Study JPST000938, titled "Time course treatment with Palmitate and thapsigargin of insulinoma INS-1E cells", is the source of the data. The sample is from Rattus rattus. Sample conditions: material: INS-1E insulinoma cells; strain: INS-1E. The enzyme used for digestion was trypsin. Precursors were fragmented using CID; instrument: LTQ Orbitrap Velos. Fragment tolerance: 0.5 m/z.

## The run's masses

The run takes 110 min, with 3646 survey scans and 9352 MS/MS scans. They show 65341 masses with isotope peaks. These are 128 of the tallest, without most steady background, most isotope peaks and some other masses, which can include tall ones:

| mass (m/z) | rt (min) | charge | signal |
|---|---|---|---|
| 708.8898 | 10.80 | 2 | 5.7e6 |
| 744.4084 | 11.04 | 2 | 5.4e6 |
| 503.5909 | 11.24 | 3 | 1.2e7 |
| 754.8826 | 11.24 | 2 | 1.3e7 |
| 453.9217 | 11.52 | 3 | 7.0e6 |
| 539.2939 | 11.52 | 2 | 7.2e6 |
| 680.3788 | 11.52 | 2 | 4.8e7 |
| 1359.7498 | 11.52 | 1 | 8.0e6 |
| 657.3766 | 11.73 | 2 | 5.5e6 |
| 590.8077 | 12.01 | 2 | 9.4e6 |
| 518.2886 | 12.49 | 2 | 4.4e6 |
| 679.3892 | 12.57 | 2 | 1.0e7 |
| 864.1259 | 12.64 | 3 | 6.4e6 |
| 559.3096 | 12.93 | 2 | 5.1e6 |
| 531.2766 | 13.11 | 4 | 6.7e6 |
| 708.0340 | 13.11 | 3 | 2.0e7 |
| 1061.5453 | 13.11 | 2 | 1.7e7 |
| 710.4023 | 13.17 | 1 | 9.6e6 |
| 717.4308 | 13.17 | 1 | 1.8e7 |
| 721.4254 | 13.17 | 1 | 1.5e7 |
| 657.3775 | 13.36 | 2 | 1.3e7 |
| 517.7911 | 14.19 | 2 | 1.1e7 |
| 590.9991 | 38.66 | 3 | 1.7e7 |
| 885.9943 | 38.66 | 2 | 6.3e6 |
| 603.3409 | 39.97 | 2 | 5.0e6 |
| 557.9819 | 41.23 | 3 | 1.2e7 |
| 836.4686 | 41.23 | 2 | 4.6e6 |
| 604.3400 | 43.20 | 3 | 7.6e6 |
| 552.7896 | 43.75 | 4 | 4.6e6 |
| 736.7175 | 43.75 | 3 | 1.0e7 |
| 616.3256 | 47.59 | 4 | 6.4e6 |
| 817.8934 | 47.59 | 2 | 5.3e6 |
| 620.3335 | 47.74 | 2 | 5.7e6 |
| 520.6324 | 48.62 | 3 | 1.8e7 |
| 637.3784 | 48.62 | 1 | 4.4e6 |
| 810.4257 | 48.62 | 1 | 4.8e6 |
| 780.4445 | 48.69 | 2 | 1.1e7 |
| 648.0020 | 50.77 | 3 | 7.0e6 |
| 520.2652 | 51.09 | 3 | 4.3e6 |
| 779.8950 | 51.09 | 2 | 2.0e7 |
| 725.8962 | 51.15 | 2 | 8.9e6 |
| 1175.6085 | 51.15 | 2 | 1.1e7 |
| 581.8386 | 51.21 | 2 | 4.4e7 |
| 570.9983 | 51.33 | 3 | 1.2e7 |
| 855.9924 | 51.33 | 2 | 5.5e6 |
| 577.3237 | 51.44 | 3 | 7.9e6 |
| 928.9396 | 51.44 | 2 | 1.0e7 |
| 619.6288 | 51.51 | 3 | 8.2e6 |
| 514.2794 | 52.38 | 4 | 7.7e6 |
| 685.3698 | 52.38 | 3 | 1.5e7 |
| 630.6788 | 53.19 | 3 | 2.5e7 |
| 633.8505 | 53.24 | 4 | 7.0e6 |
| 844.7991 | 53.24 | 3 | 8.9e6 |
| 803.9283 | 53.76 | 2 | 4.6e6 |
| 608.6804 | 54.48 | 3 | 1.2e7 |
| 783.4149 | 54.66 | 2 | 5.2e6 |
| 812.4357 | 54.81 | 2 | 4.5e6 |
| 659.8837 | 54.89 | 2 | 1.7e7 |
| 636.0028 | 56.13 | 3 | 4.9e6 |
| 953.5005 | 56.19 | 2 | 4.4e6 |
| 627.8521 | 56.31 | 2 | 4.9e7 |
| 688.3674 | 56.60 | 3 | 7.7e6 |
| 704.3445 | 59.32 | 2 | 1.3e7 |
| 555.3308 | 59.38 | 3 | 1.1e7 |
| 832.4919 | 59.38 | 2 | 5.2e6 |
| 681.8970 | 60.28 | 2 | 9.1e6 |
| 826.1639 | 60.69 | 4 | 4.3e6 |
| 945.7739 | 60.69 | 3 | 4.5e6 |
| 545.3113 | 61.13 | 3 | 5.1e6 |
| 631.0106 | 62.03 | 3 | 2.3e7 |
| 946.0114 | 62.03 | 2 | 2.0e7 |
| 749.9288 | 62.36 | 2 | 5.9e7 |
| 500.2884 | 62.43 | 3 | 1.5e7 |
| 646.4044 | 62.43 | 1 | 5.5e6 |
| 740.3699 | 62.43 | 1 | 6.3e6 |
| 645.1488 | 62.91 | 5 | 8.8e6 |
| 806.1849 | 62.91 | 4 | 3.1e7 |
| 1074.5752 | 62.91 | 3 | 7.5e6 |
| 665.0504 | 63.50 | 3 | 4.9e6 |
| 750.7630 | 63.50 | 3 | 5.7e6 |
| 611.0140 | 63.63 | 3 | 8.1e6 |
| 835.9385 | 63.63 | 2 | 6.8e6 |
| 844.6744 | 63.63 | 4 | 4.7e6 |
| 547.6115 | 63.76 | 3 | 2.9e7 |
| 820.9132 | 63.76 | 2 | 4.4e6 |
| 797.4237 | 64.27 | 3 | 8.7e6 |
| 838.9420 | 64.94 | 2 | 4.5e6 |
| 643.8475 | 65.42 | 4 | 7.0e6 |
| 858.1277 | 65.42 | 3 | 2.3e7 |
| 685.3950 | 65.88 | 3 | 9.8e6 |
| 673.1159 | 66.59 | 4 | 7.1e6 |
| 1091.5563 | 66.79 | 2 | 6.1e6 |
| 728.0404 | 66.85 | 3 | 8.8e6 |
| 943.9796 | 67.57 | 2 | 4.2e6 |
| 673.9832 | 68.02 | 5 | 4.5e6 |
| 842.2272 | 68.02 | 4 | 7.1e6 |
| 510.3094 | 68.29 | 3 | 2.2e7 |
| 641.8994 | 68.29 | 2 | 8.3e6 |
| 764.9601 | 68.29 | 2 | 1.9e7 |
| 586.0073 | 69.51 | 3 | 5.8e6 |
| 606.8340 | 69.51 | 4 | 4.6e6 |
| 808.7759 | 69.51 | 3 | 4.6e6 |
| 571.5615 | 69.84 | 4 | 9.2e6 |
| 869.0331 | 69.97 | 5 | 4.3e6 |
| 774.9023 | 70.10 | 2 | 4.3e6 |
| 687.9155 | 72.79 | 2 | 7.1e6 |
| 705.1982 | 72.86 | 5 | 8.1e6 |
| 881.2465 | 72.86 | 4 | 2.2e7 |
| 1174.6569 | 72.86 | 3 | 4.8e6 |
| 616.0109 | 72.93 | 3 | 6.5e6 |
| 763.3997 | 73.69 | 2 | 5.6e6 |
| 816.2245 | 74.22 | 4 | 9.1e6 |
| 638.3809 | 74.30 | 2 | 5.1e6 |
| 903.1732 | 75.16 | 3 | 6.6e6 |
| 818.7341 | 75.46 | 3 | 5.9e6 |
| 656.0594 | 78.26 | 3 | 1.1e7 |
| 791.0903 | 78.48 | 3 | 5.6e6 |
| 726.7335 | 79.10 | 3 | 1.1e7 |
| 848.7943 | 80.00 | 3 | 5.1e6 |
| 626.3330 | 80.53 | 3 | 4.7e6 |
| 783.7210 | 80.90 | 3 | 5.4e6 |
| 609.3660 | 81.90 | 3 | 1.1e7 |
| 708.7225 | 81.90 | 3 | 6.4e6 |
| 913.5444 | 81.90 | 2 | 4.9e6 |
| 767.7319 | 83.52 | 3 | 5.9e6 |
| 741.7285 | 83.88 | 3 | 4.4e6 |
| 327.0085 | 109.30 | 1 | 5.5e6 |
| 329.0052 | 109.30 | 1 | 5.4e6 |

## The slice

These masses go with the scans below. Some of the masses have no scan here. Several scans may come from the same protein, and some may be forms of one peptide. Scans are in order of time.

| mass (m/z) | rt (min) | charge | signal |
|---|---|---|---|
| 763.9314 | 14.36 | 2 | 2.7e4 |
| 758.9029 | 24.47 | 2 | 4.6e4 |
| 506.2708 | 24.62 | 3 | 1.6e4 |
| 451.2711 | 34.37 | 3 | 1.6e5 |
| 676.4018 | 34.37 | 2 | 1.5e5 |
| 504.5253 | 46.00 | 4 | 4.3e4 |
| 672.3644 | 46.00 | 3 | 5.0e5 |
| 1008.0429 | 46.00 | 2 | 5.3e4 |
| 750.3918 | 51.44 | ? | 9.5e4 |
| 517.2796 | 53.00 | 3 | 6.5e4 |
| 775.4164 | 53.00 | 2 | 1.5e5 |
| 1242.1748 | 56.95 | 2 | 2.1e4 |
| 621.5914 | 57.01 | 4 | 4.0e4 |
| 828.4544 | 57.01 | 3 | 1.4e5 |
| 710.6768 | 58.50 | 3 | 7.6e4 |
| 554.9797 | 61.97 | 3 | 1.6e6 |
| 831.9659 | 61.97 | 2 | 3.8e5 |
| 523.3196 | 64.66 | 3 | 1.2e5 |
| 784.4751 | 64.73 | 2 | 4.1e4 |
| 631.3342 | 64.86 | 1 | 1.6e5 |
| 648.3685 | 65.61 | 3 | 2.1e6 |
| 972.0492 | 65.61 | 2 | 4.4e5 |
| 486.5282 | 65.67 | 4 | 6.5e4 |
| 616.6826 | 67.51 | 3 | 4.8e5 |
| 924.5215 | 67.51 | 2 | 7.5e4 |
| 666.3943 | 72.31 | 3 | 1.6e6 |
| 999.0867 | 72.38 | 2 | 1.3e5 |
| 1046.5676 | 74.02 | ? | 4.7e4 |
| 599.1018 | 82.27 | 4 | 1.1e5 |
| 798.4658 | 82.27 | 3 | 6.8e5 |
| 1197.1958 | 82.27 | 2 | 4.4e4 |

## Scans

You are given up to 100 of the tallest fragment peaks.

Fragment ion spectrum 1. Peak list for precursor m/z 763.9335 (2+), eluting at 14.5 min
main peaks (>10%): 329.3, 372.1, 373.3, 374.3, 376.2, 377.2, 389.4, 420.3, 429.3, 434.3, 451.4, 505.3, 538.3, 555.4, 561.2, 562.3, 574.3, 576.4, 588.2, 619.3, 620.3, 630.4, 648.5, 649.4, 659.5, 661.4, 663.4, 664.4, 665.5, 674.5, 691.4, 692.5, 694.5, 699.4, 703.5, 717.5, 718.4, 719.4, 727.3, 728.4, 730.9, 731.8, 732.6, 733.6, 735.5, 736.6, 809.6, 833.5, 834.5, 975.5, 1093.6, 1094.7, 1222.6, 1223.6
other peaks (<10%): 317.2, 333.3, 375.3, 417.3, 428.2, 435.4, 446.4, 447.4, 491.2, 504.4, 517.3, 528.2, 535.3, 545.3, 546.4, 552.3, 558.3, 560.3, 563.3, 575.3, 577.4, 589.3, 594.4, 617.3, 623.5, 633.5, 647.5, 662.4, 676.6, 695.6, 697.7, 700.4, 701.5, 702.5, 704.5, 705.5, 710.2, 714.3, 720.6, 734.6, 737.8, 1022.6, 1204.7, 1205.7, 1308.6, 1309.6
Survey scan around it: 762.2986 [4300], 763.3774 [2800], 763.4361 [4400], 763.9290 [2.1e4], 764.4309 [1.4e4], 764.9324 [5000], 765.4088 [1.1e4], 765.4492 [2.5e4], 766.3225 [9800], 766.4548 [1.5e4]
Possible identities:
1. (itraq8)-EANVDAATK(itraq8) (prob. 0.99)
Source protein: Ankyrin-3 (Ank3, O70511, Rattus norvegicus)
Assignments: b1 (434.3) | b1 isotope (435.4) | y1 (451.4) | b2 (505.3) | y2 (552.3) | b3 (619.3) | y3 (623.5) | y4 (694.5) | y4 isotope (695.6) | b4 (718.4) | y5 (809.6) | b5 (833.5) | b5 isotope (834.5) | b7 (975.5) | y7 (1022.6) | y8 (1093.6) | y8 isotope (1094.7)

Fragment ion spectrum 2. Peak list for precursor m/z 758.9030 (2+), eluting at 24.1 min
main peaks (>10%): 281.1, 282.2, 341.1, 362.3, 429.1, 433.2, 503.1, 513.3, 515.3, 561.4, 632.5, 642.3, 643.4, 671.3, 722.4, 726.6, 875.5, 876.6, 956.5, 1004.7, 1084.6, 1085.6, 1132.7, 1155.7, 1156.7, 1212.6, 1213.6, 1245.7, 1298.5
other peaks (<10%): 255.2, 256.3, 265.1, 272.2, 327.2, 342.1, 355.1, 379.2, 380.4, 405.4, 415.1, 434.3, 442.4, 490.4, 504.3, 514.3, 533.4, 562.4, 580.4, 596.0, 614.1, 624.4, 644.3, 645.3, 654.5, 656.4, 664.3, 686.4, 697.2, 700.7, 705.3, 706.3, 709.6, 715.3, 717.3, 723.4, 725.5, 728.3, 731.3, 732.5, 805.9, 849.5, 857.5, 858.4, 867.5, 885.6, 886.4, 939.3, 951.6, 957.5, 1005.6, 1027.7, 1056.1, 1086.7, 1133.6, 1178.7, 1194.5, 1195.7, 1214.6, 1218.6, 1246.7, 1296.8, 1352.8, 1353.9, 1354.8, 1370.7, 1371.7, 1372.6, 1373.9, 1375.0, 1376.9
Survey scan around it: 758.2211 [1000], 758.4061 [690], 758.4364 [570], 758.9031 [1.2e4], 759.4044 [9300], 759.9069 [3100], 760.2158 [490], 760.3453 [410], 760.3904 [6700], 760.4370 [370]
Possible identities:
1. (itraq8)-GAGAAQDEAGLPR (prob. 0.99)
Source protein: NEDD1 gamma-tubulin ring complex targeting factor (Nedd1, A0ABK0L1L0, Rattus norvegicus)
Assignments: y2-NH3 (255.2) | y2 (272.2) | b1 (362.3) | a2 (405.4) | b2 (433.2) | b2 isotope (434.3) | y4 (442.4) | b3 (490.4) | y5 (513.3) | a4 (533.4) | b4 (561.4) | b4 isotope (562.4) | y6-H2O (624.4) | b5 (632.5) | y6 (642.3) | y6 isotope (643.4) | b7-H2O (857.5) | b7-NH3 (858.4) | y8-H2O (867.5) | b7 (875.5) | b7 isotope (876.6) | y8 (885.6) | y9 (956.5) | y9 isotope (957.5) | b8 (1004.7) | b8 isotope (1005.6) | y10 (1027.7) | y11 (1084.6) | y11 isotope (1085.6) | b10 (1132.7) | b10 isotope (1133.6) | y12 (1155.7) | b11 (1245.7) | b11 isotope (1246.7)

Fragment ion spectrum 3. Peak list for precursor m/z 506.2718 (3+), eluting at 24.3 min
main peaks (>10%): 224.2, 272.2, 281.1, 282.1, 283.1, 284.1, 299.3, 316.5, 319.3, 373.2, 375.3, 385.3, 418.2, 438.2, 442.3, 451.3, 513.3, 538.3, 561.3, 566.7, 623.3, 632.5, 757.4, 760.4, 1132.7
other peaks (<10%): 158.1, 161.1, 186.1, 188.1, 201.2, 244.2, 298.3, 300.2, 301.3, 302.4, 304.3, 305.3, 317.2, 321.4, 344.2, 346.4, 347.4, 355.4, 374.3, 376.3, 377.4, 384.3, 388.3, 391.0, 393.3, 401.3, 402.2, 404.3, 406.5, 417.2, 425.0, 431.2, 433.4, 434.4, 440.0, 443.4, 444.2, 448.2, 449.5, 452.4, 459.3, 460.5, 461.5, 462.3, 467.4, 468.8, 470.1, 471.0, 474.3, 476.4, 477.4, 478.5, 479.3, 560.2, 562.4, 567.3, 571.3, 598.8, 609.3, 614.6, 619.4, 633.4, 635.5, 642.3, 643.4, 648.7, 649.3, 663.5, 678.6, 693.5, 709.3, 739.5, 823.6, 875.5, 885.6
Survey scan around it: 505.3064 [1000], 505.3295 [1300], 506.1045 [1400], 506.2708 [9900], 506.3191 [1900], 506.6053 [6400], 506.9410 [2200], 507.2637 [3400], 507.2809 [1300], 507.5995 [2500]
The same neutral mass as scan 2, at another charge and at about the same time. Recurring here: that scan's b4, b5, b7, b10, y2, y4, y5 and y6.
Possible identities:
1. (itraq8)-GAGAAQDEAGLPR (prob. 0.99)
Source protein: NEDD1 gamma-tubulin ring complex targeting factor (Nedd1, A0ABK0L1L0, Rattus norvegicus)
Assignments: y1-NH3 (158.1) | y2 (272.2) | y3 (385.3) | b2 (433.4) | b7++ (438.2) | y4 (442.3) | a3 (462.3) | y5 (513.3) | b9++ (538.3) | b4 (561.3) | b4 isotope (562.4) | b10++ (566.7) | b11++ (623.3) | b5 (632.5) | b5 isotope (633.4) | y6 (642.3) | y6 isotope (643.4) | y7 (757.4) | b6 (760.4) | b7 (875.5) | b10 (1132.7)

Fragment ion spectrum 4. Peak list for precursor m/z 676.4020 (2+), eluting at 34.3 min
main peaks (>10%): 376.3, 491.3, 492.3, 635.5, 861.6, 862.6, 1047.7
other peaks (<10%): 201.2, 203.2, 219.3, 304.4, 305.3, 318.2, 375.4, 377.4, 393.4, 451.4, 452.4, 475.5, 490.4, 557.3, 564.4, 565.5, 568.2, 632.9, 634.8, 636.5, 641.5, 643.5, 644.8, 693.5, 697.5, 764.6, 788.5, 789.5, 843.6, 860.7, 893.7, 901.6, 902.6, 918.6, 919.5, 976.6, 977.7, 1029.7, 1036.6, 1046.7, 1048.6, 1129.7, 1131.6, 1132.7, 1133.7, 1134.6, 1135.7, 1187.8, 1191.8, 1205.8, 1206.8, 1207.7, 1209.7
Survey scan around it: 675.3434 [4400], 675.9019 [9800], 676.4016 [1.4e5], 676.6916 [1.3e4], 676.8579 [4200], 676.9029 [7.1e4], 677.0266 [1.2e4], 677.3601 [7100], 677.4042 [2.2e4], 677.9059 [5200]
Possible identities:
1. (itraq8)-ADPAELK(itraq8) (prob. 0.90)
Source protein: Electrogenic aspartate/glutamate antiporter SLC25A13, mitochondrial (Slc25a13, F1LZW6, Rattus norvegicus)
Assignments: b1 (376.3) | b1 isotope (377.4) | y1 (451.4) | y1 isotope (452.4) | b2 (491.3) | b2 isotope (492.3) | y2 (564.4) | y2 isotope (565.5) | y3 (693.5) | y4 (764.6) | b5 (788.5) | b5 isotope (789.5) | y5-H2O (843.6) | y5 (861.6) | y5 isotope (862.6) | b6 (901.6) | b6 isotope (902.6) | y6 (976.6) | y6 isotope (977.7)

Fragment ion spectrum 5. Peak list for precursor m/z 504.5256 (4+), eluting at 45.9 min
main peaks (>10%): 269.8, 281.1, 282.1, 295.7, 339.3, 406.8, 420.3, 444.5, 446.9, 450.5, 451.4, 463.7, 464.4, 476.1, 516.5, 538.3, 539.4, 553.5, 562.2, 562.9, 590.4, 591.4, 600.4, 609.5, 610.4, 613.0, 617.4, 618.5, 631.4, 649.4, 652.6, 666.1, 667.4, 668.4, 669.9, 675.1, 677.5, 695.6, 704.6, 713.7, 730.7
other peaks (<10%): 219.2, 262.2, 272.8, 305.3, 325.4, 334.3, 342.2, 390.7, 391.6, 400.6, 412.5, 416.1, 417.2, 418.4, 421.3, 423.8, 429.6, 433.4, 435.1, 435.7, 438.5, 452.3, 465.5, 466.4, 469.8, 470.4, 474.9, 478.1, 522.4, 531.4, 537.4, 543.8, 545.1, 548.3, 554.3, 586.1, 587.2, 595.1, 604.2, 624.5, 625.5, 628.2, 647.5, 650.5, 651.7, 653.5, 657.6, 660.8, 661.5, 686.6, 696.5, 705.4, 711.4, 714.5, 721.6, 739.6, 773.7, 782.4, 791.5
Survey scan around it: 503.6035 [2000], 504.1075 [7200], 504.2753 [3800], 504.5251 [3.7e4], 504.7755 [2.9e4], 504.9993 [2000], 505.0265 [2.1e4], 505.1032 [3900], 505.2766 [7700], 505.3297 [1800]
Possible identities:
1. (itraq8)-DAVSNTTNQLESK(itraq8) (prob. 0.99)
Source protein: Kinectin 1 (Ktn1, A0A8I6A4W2, Rattus norvegicus)
Assignments: b1 (420.3) | b1 isotope (421.3) | y1-H2O (433.4) | b6++ (446.9) | y1 (451.4) | y1 isotope (452.3) | y2 (538.3) | y2 isotope (539.4) | b3 (590.4) | b3 isotope (591.4) | b9-H2O++ (609.5) | y8++ (613.0) | b9++ (618.5) | y3-H2O or a4 (649.4) | b10-H2O++ (666.1) | y3 (667.4) | y3 isotope (668.4) | y9++ (669.9) | b10++ (675.1) | y10++ (713.7) | b11++ (739.6) | b5 (791.5)

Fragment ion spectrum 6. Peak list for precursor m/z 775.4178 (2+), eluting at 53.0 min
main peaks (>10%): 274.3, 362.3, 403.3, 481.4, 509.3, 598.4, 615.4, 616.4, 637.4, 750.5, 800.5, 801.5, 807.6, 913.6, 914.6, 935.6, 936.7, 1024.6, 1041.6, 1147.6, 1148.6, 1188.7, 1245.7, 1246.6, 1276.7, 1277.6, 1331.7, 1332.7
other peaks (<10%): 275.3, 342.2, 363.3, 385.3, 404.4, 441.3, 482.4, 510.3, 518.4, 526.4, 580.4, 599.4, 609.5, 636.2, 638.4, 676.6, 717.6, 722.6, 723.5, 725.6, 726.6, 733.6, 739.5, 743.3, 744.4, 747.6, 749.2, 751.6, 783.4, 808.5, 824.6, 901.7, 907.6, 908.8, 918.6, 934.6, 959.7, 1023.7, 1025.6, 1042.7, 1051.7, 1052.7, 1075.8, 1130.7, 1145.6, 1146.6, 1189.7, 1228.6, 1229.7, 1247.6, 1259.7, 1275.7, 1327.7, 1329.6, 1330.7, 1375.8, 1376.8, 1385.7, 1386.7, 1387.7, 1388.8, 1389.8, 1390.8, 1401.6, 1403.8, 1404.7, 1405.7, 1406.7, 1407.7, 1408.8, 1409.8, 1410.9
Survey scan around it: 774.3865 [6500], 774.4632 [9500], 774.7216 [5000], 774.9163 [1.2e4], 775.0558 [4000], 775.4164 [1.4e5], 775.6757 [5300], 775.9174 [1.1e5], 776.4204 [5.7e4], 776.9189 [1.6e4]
Possible identities:
1. (itraq8)-GFQLGQPDEVR (prob. 0.99)
Source protein: Nucleolar protein 4 (Nol4, D4A3P4, Rattus norvegicus)
Assignments: y2 (274.3) | b1 (362.3) | b1 isotope (363.3) | y3-H2O (385.3) | y3 (403.3) | y3 isotope (404.4) | a2 (481.4) | b2 (509.3) | b2 isotope (510.3) | y4 (518.4) | y5-NH3 (598.4) | y5-NH3 isotope (599.4) | a3 (609.5) | y5 (615.4) | y5 isotope (616.4) | b3 (637.4) | b3 isotope (638.4) | a4 (722.6) | b4-NH3 (733.6) | y6 (743.3) | y6 isotope (744.4) | b4 (750.5) | b4 isotope (751.6) | y7-NH3 (783.4) | y7 (800.5) | y7 isotope (801.5) | b5 (807.6) | b5 isotope (808.5) | a6 (907.6) | y8 (913.6) | y8 isotope (914.6) | b6-NH3 (918.6) | b6 (935.6) | b6 isotope (936.7) | y9-NH3 (1024.6) | y9-NH3 isotope (1025.6) | y9 (1041.6) | y9 isotope (1042.7) | b8-NH3 (1130.7) | b8 (1147.6) | b8 isotope (1148.6) | y10 (1188.7) | y10 isotope (1189.7) | b9-NH3 (1259.7) | b9 (1276.7) | b9 isotope (1277.6) | b10 (1375.8) | b10 isotope (1376.8)

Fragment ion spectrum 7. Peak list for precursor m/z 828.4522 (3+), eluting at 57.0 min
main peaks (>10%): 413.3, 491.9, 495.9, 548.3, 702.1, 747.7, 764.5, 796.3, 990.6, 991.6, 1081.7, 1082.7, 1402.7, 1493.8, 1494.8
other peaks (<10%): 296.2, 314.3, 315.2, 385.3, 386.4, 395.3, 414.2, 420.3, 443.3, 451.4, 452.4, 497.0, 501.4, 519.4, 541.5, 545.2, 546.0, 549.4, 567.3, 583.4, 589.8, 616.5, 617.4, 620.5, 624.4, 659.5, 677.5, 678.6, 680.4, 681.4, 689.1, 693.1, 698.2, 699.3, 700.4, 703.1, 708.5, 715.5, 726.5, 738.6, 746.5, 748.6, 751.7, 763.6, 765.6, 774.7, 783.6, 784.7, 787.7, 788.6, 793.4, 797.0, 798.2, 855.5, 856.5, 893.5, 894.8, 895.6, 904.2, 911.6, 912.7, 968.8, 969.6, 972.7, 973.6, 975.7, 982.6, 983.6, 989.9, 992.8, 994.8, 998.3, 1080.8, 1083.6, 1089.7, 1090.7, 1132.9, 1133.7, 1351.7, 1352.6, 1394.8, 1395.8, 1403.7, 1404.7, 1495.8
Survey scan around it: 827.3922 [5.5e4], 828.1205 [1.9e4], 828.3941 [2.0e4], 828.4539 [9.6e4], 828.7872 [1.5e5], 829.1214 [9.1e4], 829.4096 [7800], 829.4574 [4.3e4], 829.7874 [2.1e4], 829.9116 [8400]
Possible identities:
1. (itraq8)-TITYQAVPSEVPSEEPK(itraq8) (prob. 0.98)
Source protein: Eukaryotic translation initiation factor 2A (Eif2a, A0A8I6GH40, Rattus norvegicus)
Assignments: b6++ (491.9) | y6++ (495.9) | b2 (519.4) | y2 (548.3) | y2 isotope (549.4) | y3-H2O (659.5) | y3 (677.5) | y3 isotope (678.6) | b10++ (698.2) | y10++ (702.1) | b11++ (747.7) | b4 (783.6) | b12++ (796.3) | b14++ (904.2) | b5 (911.6) | b5 isotope (912.7) | y6-H2O (972.7) | y6-H2O isotope (973.6) | b6 (982.6) | b6 isotope (983.6) | y6 (990.6) | y6 isotope (991.6) | b7 (1081.7) | b7 isotope (1082.7) | y7 (1089.7) | y7 isotope (1090.7) | b10 (1394.8) | b10 isotope (1395.8) | y10 (1402.7) | y10 isotope (1403.7) | b11 (1493.8) | b11 isotope (1494.8)

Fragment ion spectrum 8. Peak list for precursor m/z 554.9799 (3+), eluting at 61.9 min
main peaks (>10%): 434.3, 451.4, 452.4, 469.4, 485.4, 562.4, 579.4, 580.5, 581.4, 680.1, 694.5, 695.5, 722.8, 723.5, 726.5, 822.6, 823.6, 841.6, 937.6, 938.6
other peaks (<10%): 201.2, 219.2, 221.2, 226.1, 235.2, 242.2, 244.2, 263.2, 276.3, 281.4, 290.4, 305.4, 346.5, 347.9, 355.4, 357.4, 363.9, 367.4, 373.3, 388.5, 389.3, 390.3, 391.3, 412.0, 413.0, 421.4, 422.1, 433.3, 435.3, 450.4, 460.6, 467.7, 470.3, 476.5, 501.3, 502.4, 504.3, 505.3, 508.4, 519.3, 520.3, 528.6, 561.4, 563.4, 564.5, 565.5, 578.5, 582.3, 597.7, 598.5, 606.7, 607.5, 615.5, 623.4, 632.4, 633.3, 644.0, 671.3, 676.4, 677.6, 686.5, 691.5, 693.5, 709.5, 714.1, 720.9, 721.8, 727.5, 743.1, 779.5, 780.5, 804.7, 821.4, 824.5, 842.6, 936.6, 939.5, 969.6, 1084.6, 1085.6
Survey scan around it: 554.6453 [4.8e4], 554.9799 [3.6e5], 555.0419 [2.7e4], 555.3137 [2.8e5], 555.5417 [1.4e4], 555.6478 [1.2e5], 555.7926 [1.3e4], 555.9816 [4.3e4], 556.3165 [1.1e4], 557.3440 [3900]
Possible identities:
1. (itraq8)-EFIQDFQK(itraq8) (prob. 0.99)
Source protein: GTPase activating protein and VPS9 domains 1 (Gapvd1, A0A8I5Y674, Rattus norvegicus)
Assignments: b3++ (347.9) | y3++ (363.9) | y4++ (421.4) | y1-H2O (433.3) | b1 (434.3) | b1 isotope (435.3) | y1 (451.4) | y1 isotope (452.4) | b5++ (469.4) | y5-H2O++ (476.5) | y5++ (485.4) | y2-H2O (561.4) | y2-NH3 (562.4) | y2 (579.4) | y2 isotope (580.5) | b2 (581.4) | b2 isotope (582.3) | y7++ (615.5) | b3 (694.5) | b3 isotope (695.5) | y3 (726.5) | y3 isotope (727.5) | b4 (822.6) | b4 isotope (823.6) | y4 (841.6) | y4 isotope (842.6) | b5 (937.6) | b5 isotope (938.6) | y5 (969.6) | b6 (1084.6) | b6 isotope (1085.6)

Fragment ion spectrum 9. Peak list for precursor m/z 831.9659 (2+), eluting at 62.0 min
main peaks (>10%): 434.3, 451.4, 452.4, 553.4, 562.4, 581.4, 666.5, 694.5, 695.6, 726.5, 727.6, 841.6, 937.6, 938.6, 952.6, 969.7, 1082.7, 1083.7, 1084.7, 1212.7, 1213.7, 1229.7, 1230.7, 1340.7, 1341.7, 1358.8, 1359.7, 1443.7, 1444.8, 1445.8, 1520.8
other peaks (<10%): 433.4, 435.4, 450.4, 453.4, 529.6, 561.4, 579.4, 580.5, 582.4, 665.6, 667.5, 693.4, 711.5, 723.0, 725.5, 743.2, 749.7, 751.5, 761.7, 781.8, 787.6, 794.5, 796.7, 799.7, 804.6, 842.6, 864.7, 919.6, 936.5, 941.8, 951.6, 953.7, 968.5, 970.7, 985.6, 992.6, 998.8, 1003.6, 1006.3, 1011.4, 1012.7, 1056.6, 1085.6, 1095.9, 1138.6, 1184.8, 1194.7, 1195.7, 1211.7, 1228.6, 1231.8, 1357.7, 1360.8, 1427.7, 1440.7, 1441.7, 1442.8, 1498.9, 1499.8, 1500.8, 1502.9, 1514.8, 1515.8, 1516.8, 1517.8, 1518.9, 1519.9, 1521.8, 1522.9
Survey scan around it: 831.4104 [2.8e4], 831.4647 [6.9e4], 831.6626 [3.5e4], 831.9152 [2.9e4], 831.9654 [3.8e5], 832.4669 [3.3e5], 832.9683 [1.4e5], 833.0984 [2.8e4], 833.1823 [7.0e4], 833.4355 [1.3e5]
The same neutral mass as scan 8, at another charge and at about the same time. Recurring here: that scan's b3, b5, b6, y1, y2, y3, y4 and y5.
Possible identities:
1. (itraq8)-EFIQDFQK(itraq8) (prob. 0.99)
Source protein: GTPase activating protein and VPS9 domains 1 (Gapvd1, A0A8I5Y674, Rattus norvegicus)
Assignments: y1-H2O (433.4) | b1 (434.3) | b1 isotope (435.4) | y1 (451.4) | y1 isotope (452.4) | a2 (553.4) | y2-NH3 (562.4) | y2 (579.4) | b2 (581.4) | b2 isotope (582.4) | a3 (666.5) | b3 (694.5) | b3 isotope (695.6) | y3 (726.5) | y3 isotope (727.6) | a4 (794.5) | b4-H2O (804.6) | y4 (841.6) | y4 isotope (842.6) | b5-H2O (919.6) | b5 (937.6) | b5 isotope (938.6) | y5-H2O (951.6) | y5-NH3 (952.6) | y5-NH3 isotope (953.7) | y5 (969.7) | y5 isotope (970.7) | a6 (1056.6) | y6 (1082.7) | y6 isotope (1083.7) | b6 (1084.7) | b6 isotope (1085.6) | b7-H2O (1194.7) | b7-NH3 (1195.7) | y7-H2O (1211.7) | b7 (1212.7) | b7 isotope (1213.7) | y7 (1229.7) | y7 isotope (1230.7)

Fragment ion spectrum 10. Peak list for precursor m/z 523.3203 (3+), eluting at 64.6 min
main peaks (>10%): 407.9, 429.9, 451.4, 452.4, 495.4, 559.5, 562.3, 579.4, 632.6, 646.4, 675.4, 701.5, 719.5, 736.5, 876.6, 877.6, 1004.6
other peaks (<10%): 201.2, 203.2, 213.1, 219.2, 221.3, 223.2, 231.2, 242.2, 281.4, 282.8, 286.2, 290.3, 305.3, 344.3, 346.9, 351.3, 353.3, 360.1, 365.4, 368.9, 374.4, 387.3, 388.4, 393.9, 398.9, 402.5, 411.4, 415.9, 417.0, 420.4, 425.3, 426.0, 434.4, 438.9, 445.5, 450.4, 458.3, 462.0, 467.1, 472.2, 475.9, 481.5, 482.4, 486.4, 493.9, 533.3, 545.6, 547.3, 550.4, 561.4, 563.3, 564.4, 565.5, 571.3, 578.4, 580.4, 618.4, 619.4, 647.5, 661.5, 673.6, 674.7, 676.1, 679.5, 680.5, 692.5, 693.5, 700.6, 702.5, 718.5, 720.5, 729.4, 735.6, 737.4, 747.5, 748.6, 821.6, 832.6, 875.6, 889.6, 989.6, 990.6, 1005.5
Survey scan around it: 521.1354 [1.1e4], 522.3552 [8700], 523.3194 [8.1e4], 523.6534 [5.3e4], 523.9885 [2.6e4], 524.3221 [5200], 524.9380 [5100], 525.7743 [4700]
Possible identities:
1. (itraq8)-DLLTELQK(itraq8) (prob. 0.95)
Source protein: Kinectin 1 (Ktn1, A0A8I6A4W2, Rattus norvegicus)
Assignments: b1 (420.4) | b5-H2O++ (429.9) | y1-NH3 (434.4) | b5++ (438.9) | y1 (451.4) | y1 isotope (452.4) | y5++ (462.0) | b6++ (495.4) | b2 (533.3) | b7++ (559.5) | y2-NH3 (562.3) | y2-NH3 isotope (563.3) | y2 (579.4) | y2 isotope (580.4) | b3 (646.4) | b3 isotope (647.5) | y3-NH3 (675.4) | y3 (692.5) | y3 isotope (693.5) | b4 (747.5) | b4 isotope (748.6) | y4 (821.6) | b5 (876.6) | b5 isotope (877.6) | b6 (989.6) | b6 isotope (990.6)

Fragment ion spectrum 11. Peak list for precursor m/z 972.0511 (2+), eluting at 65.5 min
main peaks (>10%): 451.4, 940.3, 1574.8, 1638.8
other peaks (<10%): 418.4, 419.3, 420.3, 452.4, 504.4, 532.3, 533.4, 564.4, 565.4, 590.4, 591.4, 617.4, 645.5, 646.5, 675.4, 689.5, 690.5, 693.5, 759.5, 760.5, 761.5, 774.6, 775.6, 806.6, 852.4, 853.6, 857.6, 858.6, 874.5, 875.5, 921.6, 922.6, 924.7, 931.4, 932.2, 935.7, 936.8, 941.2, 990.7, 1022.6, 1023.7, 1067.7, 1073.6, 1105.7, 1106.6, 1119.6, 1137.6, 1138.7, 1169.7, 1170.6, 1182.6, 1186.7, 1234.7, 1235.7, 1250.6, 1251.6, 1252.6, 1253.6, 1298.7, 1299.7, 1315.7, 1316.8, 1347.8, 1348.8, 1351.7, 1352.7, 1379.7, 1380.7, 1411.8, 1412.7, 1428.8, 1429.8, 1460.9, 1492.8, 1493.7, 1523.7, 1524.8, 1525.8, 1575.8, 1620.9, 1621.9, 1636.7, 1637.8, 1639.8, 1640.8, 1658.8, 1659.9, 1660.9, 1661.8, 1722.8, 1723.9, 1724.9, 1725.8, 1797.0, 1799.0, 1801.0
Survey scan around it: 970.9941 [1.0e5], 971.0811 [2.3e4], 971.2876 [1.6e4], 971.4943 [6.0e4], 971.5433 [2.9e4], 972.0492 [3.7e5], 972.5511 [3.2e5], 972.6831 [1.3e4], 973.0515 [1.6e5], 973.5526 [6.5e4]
Possible identities:
1. (itraq8)-NLIEM(ox)SELEIK(itraq8) (prob. 0.99)
Source protein: Sorting nexin-5 (Snx5, B1H267, Rattus norvegicus)
Assignments: b1 (419.3) | b1 isotope (420.3) | y1 (451.4) | y1 isotope (452.4) | a2 (504.4) | b2 (532.3) | b2 isotope (533.4) | y2 (564.4) | y2 isotope (565.4) | a3 (617.4) | b3 (645.5) | b3 isotope (646.5) | y3 (693.5) | b4 (774.6) | b4 isotope (775.6) | y4 (806.6) | b5 (921.6) | b5 isotope (922.6) | y5 (935.7) | y5 isotope (936.8) | y6 (1022.6) | y6 isotope (1023.7) | b7 (1137.6) | b7 isotope (1138.7) | y7 (1169.7) | y7 isotope (1170.6) | b8 (1250.6) | b8 isotope (1251.6) | y8 (1298.7) | y8 isotope (1299.7) | b9 (1379.7) | b9 isotope (1380.7) | y9 (1411.8) | y9 isotope (1412.7) | b10 (1492.8) | b10 isotope (1493.7)

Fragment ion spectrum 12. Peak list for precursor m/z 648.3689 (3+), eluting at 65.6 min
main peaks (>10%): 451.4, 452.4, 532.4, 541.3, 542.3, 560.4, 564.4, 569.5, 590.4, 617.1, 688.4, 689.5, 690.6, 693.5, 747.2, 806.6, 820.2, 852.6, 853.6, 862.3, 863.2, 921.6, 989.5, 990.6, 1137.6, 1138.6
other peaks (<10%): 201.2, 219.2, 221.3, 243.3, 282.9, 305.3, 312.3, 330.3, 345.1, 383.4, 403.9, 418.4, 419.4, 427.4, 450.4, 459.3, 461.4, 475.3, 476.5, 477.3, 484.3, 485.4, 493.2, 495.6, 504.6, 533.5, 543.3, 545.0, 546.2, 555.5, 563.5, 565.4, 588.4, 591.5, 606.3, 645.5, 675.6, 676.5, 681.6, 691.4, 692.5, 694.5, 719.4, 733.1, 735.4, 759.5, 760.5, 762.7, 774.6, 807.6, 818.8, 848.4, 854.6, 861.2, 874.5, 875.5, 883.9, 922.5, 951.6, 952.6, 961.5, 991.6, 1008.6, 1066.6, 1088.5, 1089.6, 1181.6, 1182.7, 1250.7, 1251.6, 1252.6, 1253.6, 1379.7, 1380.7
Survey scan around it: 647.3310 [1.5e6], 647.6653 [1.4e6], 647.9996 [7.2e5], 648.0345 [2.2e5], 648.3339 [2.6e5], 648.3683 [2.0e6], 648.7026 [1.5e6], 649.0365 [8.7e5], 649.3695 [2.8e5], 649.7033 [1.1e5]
Same neutral mass as scan 11, at another charge and at about the same time. The peaks in common include scan 11's b5, b7, b8, b9, y1, y2, y3 and y4.
Possible identities:
1. (itraq8)-NLIEM(ox)SELEIK(itraq8) (prob. 0.99)
Source protein: Sorting nexin-5 (Snx5, B1H267, Rattus norvegicus)
Assignments: b1 (419.4) | y1 (451.4) | y1 isotope (452.4) | b2 (532.4) | b2 isotope (533.5) | b7-H2O++ (560.4) | y2 (564.4) | y2 isotope (565.4) | b7++ (569.5) | b8-H2O++ (617.1) | b3 (645.5) | b9++ (690.6) | y3 (693.5) | y3 isotope (694.5) | b10++ (747.2) | b4 (774.6) | y4 (806.6) | y4 isotope (807.6) | b5 (921.6) | b5 isotope (922.5) | b6 (1008.6) | b7 (1137.6) | b7 isotope (1138.6) | b8 (1250.7) | b8 isotope (1251.6) | b9 (1379.7) | b9 isotope (1380.7)

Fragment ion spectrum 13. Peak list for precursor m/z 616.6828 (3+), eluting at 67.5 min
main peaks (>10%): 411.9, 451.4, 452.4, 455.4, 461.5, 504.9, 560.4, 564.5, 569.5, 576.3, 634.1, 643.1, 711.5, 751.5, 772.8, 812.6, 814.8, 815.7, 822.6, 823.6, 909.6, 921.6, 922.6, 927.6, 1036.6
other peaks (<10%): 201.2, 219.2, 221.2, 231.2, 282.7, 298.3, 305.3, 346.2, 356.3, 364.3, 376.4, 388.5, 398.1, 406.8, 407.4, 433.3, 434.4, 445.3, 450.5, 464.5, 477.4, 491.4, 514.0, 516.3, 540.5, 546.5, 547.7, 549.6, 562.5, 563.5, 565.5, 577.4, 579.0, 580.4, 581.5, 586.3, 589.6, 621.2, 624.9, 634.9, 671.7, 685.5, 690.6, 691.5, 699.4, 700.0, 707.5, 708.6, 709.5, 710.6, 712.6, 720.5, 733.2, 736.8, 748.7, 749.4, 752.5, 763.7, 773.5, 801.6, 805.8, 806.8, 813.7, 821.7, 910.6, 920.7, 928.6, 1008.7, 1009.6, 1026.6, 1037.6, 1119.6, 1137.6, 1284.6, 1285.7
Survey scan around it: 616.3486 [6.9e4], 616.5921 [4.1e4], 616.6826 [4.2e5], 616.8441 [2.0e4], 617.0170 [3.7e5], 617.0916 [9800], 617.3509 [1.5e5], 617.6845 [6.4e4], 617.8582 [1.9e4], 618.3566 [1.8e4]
Possible identities:
1. (itraq8)-EGIFAVDTM(ox)LK(itraq8) (prob. 0.99)
Source protein: E3 ubiquitin-protein ligase TRIP12 (Trip12, F1LP64, Rattus norvegicus)
Assignments: y3++ (356.3) | b4++ (376.4) | y4++ (406.8) | b5++ (411.9) | y1 (451.4) | y1 isotope (452.4) | y5-H2O++ (455.4) | b6++ (461.5) | y5++ (464.5) | b2 (491.4) | y6-H2O++ (504.9) | y6++ (514.0) | y2-H2O (546.5) | y7++ (549.6) | b8-H2O++ (560.4) | y2 (564.5) | y2 isotope (565.5) | b8++ (569.5) | b9-H2O++ (634.1) | b9++ (643.1) | y3 (711.5) | y3 isotope (712.6) | b4 (751.5) | b4 isotope (752.5) | y4 (812.6) | b5 (822.6) | b5 isotope (823.6) | b6 (921.6) | b6 isotope (922.6) | y5 (927.6) | y5 isotope (928.6) | y6 (1026.6) | b7 (1036.6) | b7 isotope (1037.6) | b8 (1137.6)

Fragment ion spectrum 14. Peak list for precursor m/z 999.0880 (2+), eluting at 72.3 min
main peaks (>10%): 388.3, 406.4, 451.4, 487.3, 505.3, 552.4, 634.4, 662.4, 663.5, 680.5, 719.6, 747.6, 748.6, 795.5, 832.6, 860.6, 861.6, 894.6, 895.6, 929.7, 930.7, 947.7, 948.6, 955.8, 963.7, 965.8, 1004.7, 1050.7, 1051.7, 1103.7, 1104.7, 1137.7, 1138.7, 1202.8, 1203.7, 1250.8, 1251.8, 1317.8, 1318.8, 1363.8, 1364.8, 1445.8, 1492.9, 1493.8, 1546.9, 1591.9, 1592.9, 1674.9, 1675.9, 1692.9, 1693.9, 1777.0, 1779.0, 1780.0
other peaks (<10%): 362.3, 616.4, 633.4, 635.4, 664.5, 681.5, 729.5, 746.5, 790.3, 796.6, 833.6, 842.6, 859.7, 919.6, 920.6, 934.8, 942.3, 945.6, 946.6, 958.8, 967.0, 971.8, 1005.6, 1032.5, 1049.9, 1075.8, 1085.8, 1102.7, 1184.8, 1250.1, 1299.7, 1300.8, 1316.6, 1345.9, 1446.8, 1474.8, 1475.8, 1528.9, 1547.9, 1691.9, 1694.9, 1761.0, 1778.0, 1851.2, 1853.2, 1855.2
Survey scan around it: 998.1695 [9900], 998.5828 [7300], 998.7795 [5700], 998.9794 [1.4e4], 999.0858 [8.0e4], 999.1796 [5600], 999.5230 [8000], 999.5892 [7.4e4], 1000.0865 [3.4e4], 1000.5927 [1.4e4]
Possible identities:
1. (itraq8)-TVELLSGVVDQTK(itraq8) (prob. 0.99)
Source protein: Electrogenic aspartate/glutamate antiporter SLC25A13, mitochondrial (Slc25a13, F1LZW6, Rattus norvegicus)
Assignments: b1 (406.4) | y1 (451.4) | b2-H2O (487.3) | b2 (505.3) | y2 (552.4) | b3-H2O (616.4) | b3 (634.4) | b3 isotope (635.4) | y3-H2O (662.4) | y3-NH3 (663.5) | y3-NH3 isotope (664.5) | y3 (680.5) | y3 isotope (681.5) | b4-H2O (729.5) | b4 (747.6) | b4 isotope (748.6) | y4 (795.5) | a5 (832.6) | b5-H2O (842.6) | b5 (860.6) | b5 isotope (861.6) | y5 (894.6) | y5 isotope (895.6) | a6 (919.6) | b6-H2O (929.7) | b6-H2O isotope (930.7) | b6 (947.7) | b6 isotope (948.6) | b7 (1004.7) | b7 isotope (1005.6) | y7-H2O (1032.5) | y7 (1050.7) | y7 isotope (1051.7) | b8-H2O (1085.8) | b8 (1103.7) | b8 isotope (1104.7) | y8 (1137.7) | y8 isotope (1138.7) | b9-H2O (1184.8) | b9 (1202.8) | b9 isotope (1203.7) | y9 (1250.8) | y9 isotope (1251.8) | b10-H2O (1299.7) | b10-NH3 (1300.8) | b10 (1317.8) | b10 isotope (1318.8) | y10-H2O (1345.9) | y10 (1363.8) | y10 isotope (1364.8) | b11 (1445.8) | b11 isotope (1446.8) | y11-H2O (1474.8) | y11 (1492.9) | y11 isotope (1493.8) | b12-H2O (1528.9) | b12 (1546.9) | b12 isotope (1547.9) | y12 (1591.9) | y12 isotope (1592.9)

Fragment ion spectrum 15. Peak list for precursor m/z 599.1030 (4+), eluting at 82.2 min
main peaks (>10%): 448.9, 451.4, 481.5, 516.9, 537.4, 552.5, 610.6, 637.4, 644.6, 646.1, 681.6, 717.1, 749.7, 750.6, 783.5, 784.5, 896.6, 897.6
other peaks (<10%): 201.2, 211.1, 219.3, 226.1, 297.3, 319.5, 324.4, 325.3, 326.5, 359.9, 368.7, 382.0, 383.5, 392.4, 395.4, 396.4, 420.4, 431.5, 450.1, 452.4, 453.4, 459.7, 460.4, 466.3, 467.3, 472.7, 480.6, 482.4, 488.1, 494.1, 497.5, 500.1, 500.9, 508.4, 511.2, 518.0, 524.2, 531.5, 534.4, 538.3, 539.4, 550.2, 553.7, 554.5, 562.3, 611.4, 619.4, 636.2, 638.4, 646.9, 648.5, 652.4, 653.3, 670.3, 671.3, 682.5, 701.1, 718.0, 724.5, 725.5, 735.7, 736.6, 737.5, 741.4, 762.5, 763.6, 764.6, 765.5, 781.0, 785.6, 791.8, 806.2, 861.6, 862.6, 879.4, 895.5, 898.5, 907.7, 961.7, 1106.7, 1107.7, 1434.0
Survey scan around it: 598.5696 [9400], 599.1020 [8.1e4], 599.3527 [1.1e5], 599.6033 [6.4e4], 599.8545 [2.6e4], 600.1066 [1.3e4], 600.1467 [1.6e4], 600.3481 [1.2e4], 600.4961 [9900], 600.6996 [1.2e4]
Possible identities:
1. (itraq8)-DYSLLPLLAAAPQVGEK(itraq8) (prob. 0.99)
Source protein: Coilin (Coil, A0ABK0LLE4, Rattus norvegicus)
Assignments: b5++ (448.9) | y1 (451.4) | y1 isotope (452.4) | y6++ (481.5) | b6++ (497.5) | y7++ (516.9) | y8++ (552.5) | y2-H2O (562.3) | b8++ (610.6) | y3 (637.4) | y3 isotope (638.4) | y10++ (644.6) | b9++ (646.1) | b3-H2O (652.4) | b3-H2O isotope (653.3) | b3 (670.3) | b3 isotope (671.3) | b10++ (681.6) | y11++ (701.1) | b11++ (717.1) | y4 (736.6) | y4 isotope (737.5) | y12++ (749.7) | b4 (783.5) | b4 isotope (784.5) | y13++ (806.2) | b5 (896.6) | b5 isotope (897.6) | y6 (961.7) | b7 (1106.7) | b7 isotope (1107.7)

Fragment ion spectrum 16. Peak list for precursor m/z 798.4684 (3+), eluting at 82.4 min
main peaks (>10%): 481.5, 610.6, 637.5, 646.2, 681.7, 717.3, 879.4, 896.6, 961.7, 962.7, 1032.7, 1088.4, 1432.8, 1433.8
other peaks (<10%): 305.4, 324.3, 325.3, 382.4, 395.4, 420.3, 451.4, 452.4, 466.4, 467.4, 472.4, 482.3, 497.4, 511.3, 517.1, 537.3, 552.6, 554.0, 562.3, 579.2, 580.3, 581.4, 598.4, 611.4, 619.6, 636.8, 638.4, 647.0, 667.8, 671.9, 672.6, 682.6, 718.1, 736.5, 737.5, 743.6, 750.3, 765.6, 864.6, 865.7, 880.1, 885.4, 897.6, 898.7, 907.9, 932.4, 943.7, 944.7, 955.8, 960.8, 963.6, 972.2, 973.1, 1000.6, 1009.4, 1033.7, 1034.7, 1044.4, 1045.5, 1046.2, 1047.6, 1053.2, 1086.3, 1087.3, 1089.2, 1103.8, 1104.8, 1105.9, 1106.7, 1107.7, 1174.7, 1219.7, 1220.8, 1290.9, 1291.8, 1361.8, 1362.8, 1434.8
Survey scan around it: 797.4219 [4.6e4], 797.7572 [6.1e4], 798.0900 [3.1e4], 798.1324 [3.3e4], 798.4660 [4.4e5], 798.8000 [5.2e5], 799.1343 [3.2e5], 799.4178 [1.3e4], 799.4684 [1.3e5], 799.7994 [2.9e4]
The same neutral mass as scan 15, in a different charge state and at about the same time. Recurring here: that scan's b10++, b11++, y1, y3, y4, y6, y6++ and y8++.
Possible identities:
1. (itraq8)-DYSLLPLLAAAPQVGEK(itraq8) (prob. 0.99)
Source protein: Coilin (Coil, A0ABK0LLE4, Rattus norvegicus)
Assignments: y1 (451.4) | y1 isotope (452.4) | y6++ (481.5) | y8++ (552.6) | b7++ (554.0) | y2 (580.3) | y2 isotope (581.4) | b8++ (610.6) | y3 (637.5) | y3 isotope (638.4) | b9++ (646.2) | b10++ (681.7) | b11++ (717.3) | y4 (736.5) | y4 isotope (737.5) | y5 (864.6) | y5 isotope (865.7) | b14++ (879.4) | b5 (896.6) | b5 isotope (897.6) | y6-H2O (943.7) | y6 (961.7) | y6 isotope (962.7) | b16++ (972.2) | y7 (1032.7) | y7 isotope (1033.7) | y8 (1103.8) | y8 isotope (1104.8) | b7 (1106.7) | b7 isotope (1107.7) | y9 (1174.7) | b8 (1219.7) | b8 isotope (1220.8) | b10 (1361.8) | b10 isotope (1362.8) | b11 (1432.8) | b11 isotope (1433.8)

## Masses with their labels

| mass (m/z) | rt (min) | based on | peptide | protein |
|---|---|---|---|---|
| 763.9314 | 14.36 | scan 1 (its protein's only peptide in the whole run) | (itraq8)-EANVDAATK(itraq8) | Ank3 (rests on one peptide) |
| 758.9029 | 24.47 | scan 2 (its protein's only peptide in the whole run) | (itraq8)-GAGAAQDEAGLPR | Nedd1 (rests on one peptide) |
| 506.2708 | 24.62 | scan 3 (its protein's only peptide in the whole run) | (itraq8)-GAGAAQDEAGLPR | Nedd1 (rests on one peptide) |
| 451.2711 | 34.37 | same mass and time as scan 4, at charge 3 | (itraq8)-ADPAELK(itraq8) | Slc25a13 |
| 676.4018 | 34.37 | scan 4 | (itraq8)-ADPAELK(itraq8) | Slc25a13 |
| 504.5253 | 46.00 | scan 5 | (itraq8)-DAVSNTTNQLESK(itraq8) | Ktn1 |
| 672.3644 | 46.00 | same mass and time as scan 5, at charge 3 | (itraq8)-DAVSNTTNQLESK(itraq8) | Ktn1 |
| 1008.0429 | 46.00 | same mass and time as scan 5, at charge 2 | (itraq8)-DAVSNTTNQLESK(itraq8) | Ktn1 |
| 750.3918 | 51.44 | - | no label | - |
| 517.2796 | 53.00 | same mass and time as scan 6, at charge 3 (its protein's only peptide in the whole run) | (itraq8)-GFQLGQPDEVR | Nol4 (rests on one peptide) |
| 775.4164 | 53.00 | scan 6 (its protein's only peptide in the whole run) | (itraq8)-GFQLGQPDEVR | Nol4 (rests on one peptide) |
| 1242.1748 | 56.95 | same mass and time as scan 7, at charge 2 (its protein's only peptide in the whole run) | (itraq8)-TITYQAVPSEVPSEEPK(itraq8) | Eif2a (rests on one peptide) |
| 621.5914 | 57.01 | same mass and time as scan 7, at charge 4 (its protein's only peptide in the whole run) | (itraq8)-TITYQAVPSEVPSEEPK(itraq8) | Eif2a (rests on one peptide) |
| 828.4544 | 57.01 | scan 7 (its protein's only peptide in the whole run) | (itraq8)-TITYQAVPSEVPSEEPK(itraq8) | Eif2a (rests on one peptide) |
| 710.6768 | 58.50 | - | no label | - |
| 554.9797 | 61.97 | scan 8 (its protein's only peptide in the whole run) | (itraq8)-EFIQDFQK(itraq8) | Gapvd1 (rests on one peptide) |
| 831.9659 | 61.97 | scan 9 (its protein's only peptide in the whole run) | (itraq8)-EFIQDFQK(itraq8) | Gapvd1 (rests on one peptide) |
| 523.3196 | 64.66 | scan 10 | (itraq8)-DLLTELQK(itraq8) | Ktn1 |
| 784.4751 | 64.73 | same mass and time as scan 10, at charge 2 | (itraq8)-DLLTELQK(itraq8) | Ktn1 |
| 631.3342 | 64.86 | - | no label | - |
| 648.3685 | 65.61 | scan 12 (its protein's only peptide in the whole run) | (itraq8)-NLIEM(ox)SELEIK(itraq8) | Snx5 (rests on one peptide) |
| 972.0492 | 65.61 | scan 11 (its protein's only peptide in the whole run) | (itraq8)-NLIEM(ox)SELEIK(itraq8) | Snx5 (rests on one peptide) |
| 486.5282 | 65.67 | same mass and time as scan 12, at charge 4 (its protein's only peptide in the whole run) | (itraq8)-NLIEM(ox)SELEIK(itraq8) | Snx5 (rests on one peptide) |
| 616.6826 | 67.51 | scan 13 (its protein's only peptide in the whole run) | (itraq8)-EGIFAVDTM(ox)LK(itraq8) | Trip12 (rests on one peptide) |
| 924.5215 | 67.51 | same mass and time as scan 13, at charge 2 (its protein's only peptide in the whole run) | (itraq8)-EGIFAVDTM(ox)LK(itraq8) | Trip12 (rests on one peptide) |
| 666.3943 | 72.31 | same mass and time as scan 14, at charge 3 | (itraq8)-TVELLSGVVDQTK(itraq8) | Slc25a13 |
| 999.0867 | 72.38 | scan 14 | (itraq8)-TVELLSGVVDQTK(itraq8) | Slc25a13 |
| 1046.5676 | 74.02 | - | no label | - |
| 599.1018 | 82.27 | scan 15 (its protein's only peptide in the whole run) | (itraq8)-DYSLLPLLAAAPQVGEK(itraq8) | Coil (rests on one peptide) |
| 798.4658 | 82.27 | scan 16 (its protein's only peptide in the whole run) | (itraq8)-DYSLLPLLAAAPQVGEK(itraq8) | Coil (rests on one peptide) |
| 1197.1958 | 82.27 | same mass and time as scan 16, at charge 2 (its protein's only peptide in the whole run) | (itraq8)-DYSLLPLLAAAPQVGEK(itraq8) | Coil (rests on one peptide) |

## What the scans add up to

- Scans 4 and 14: 2 peptides of Electrogenic aspartate/glutamate antiporter SLC25A13, mitochondrial (Slc25a13, F1LZW6, Rattus norvegicus). These scans cover residues 12-18 and 57-69 of its 676 residues.
- Scans 5 and 10: 2 peptides of Kinectin 1 (Ktn1, A0A8I6A4W2, Rattus norvegicus). These scans cover residues 433-445 and 1206-1213 of its 1325 residues.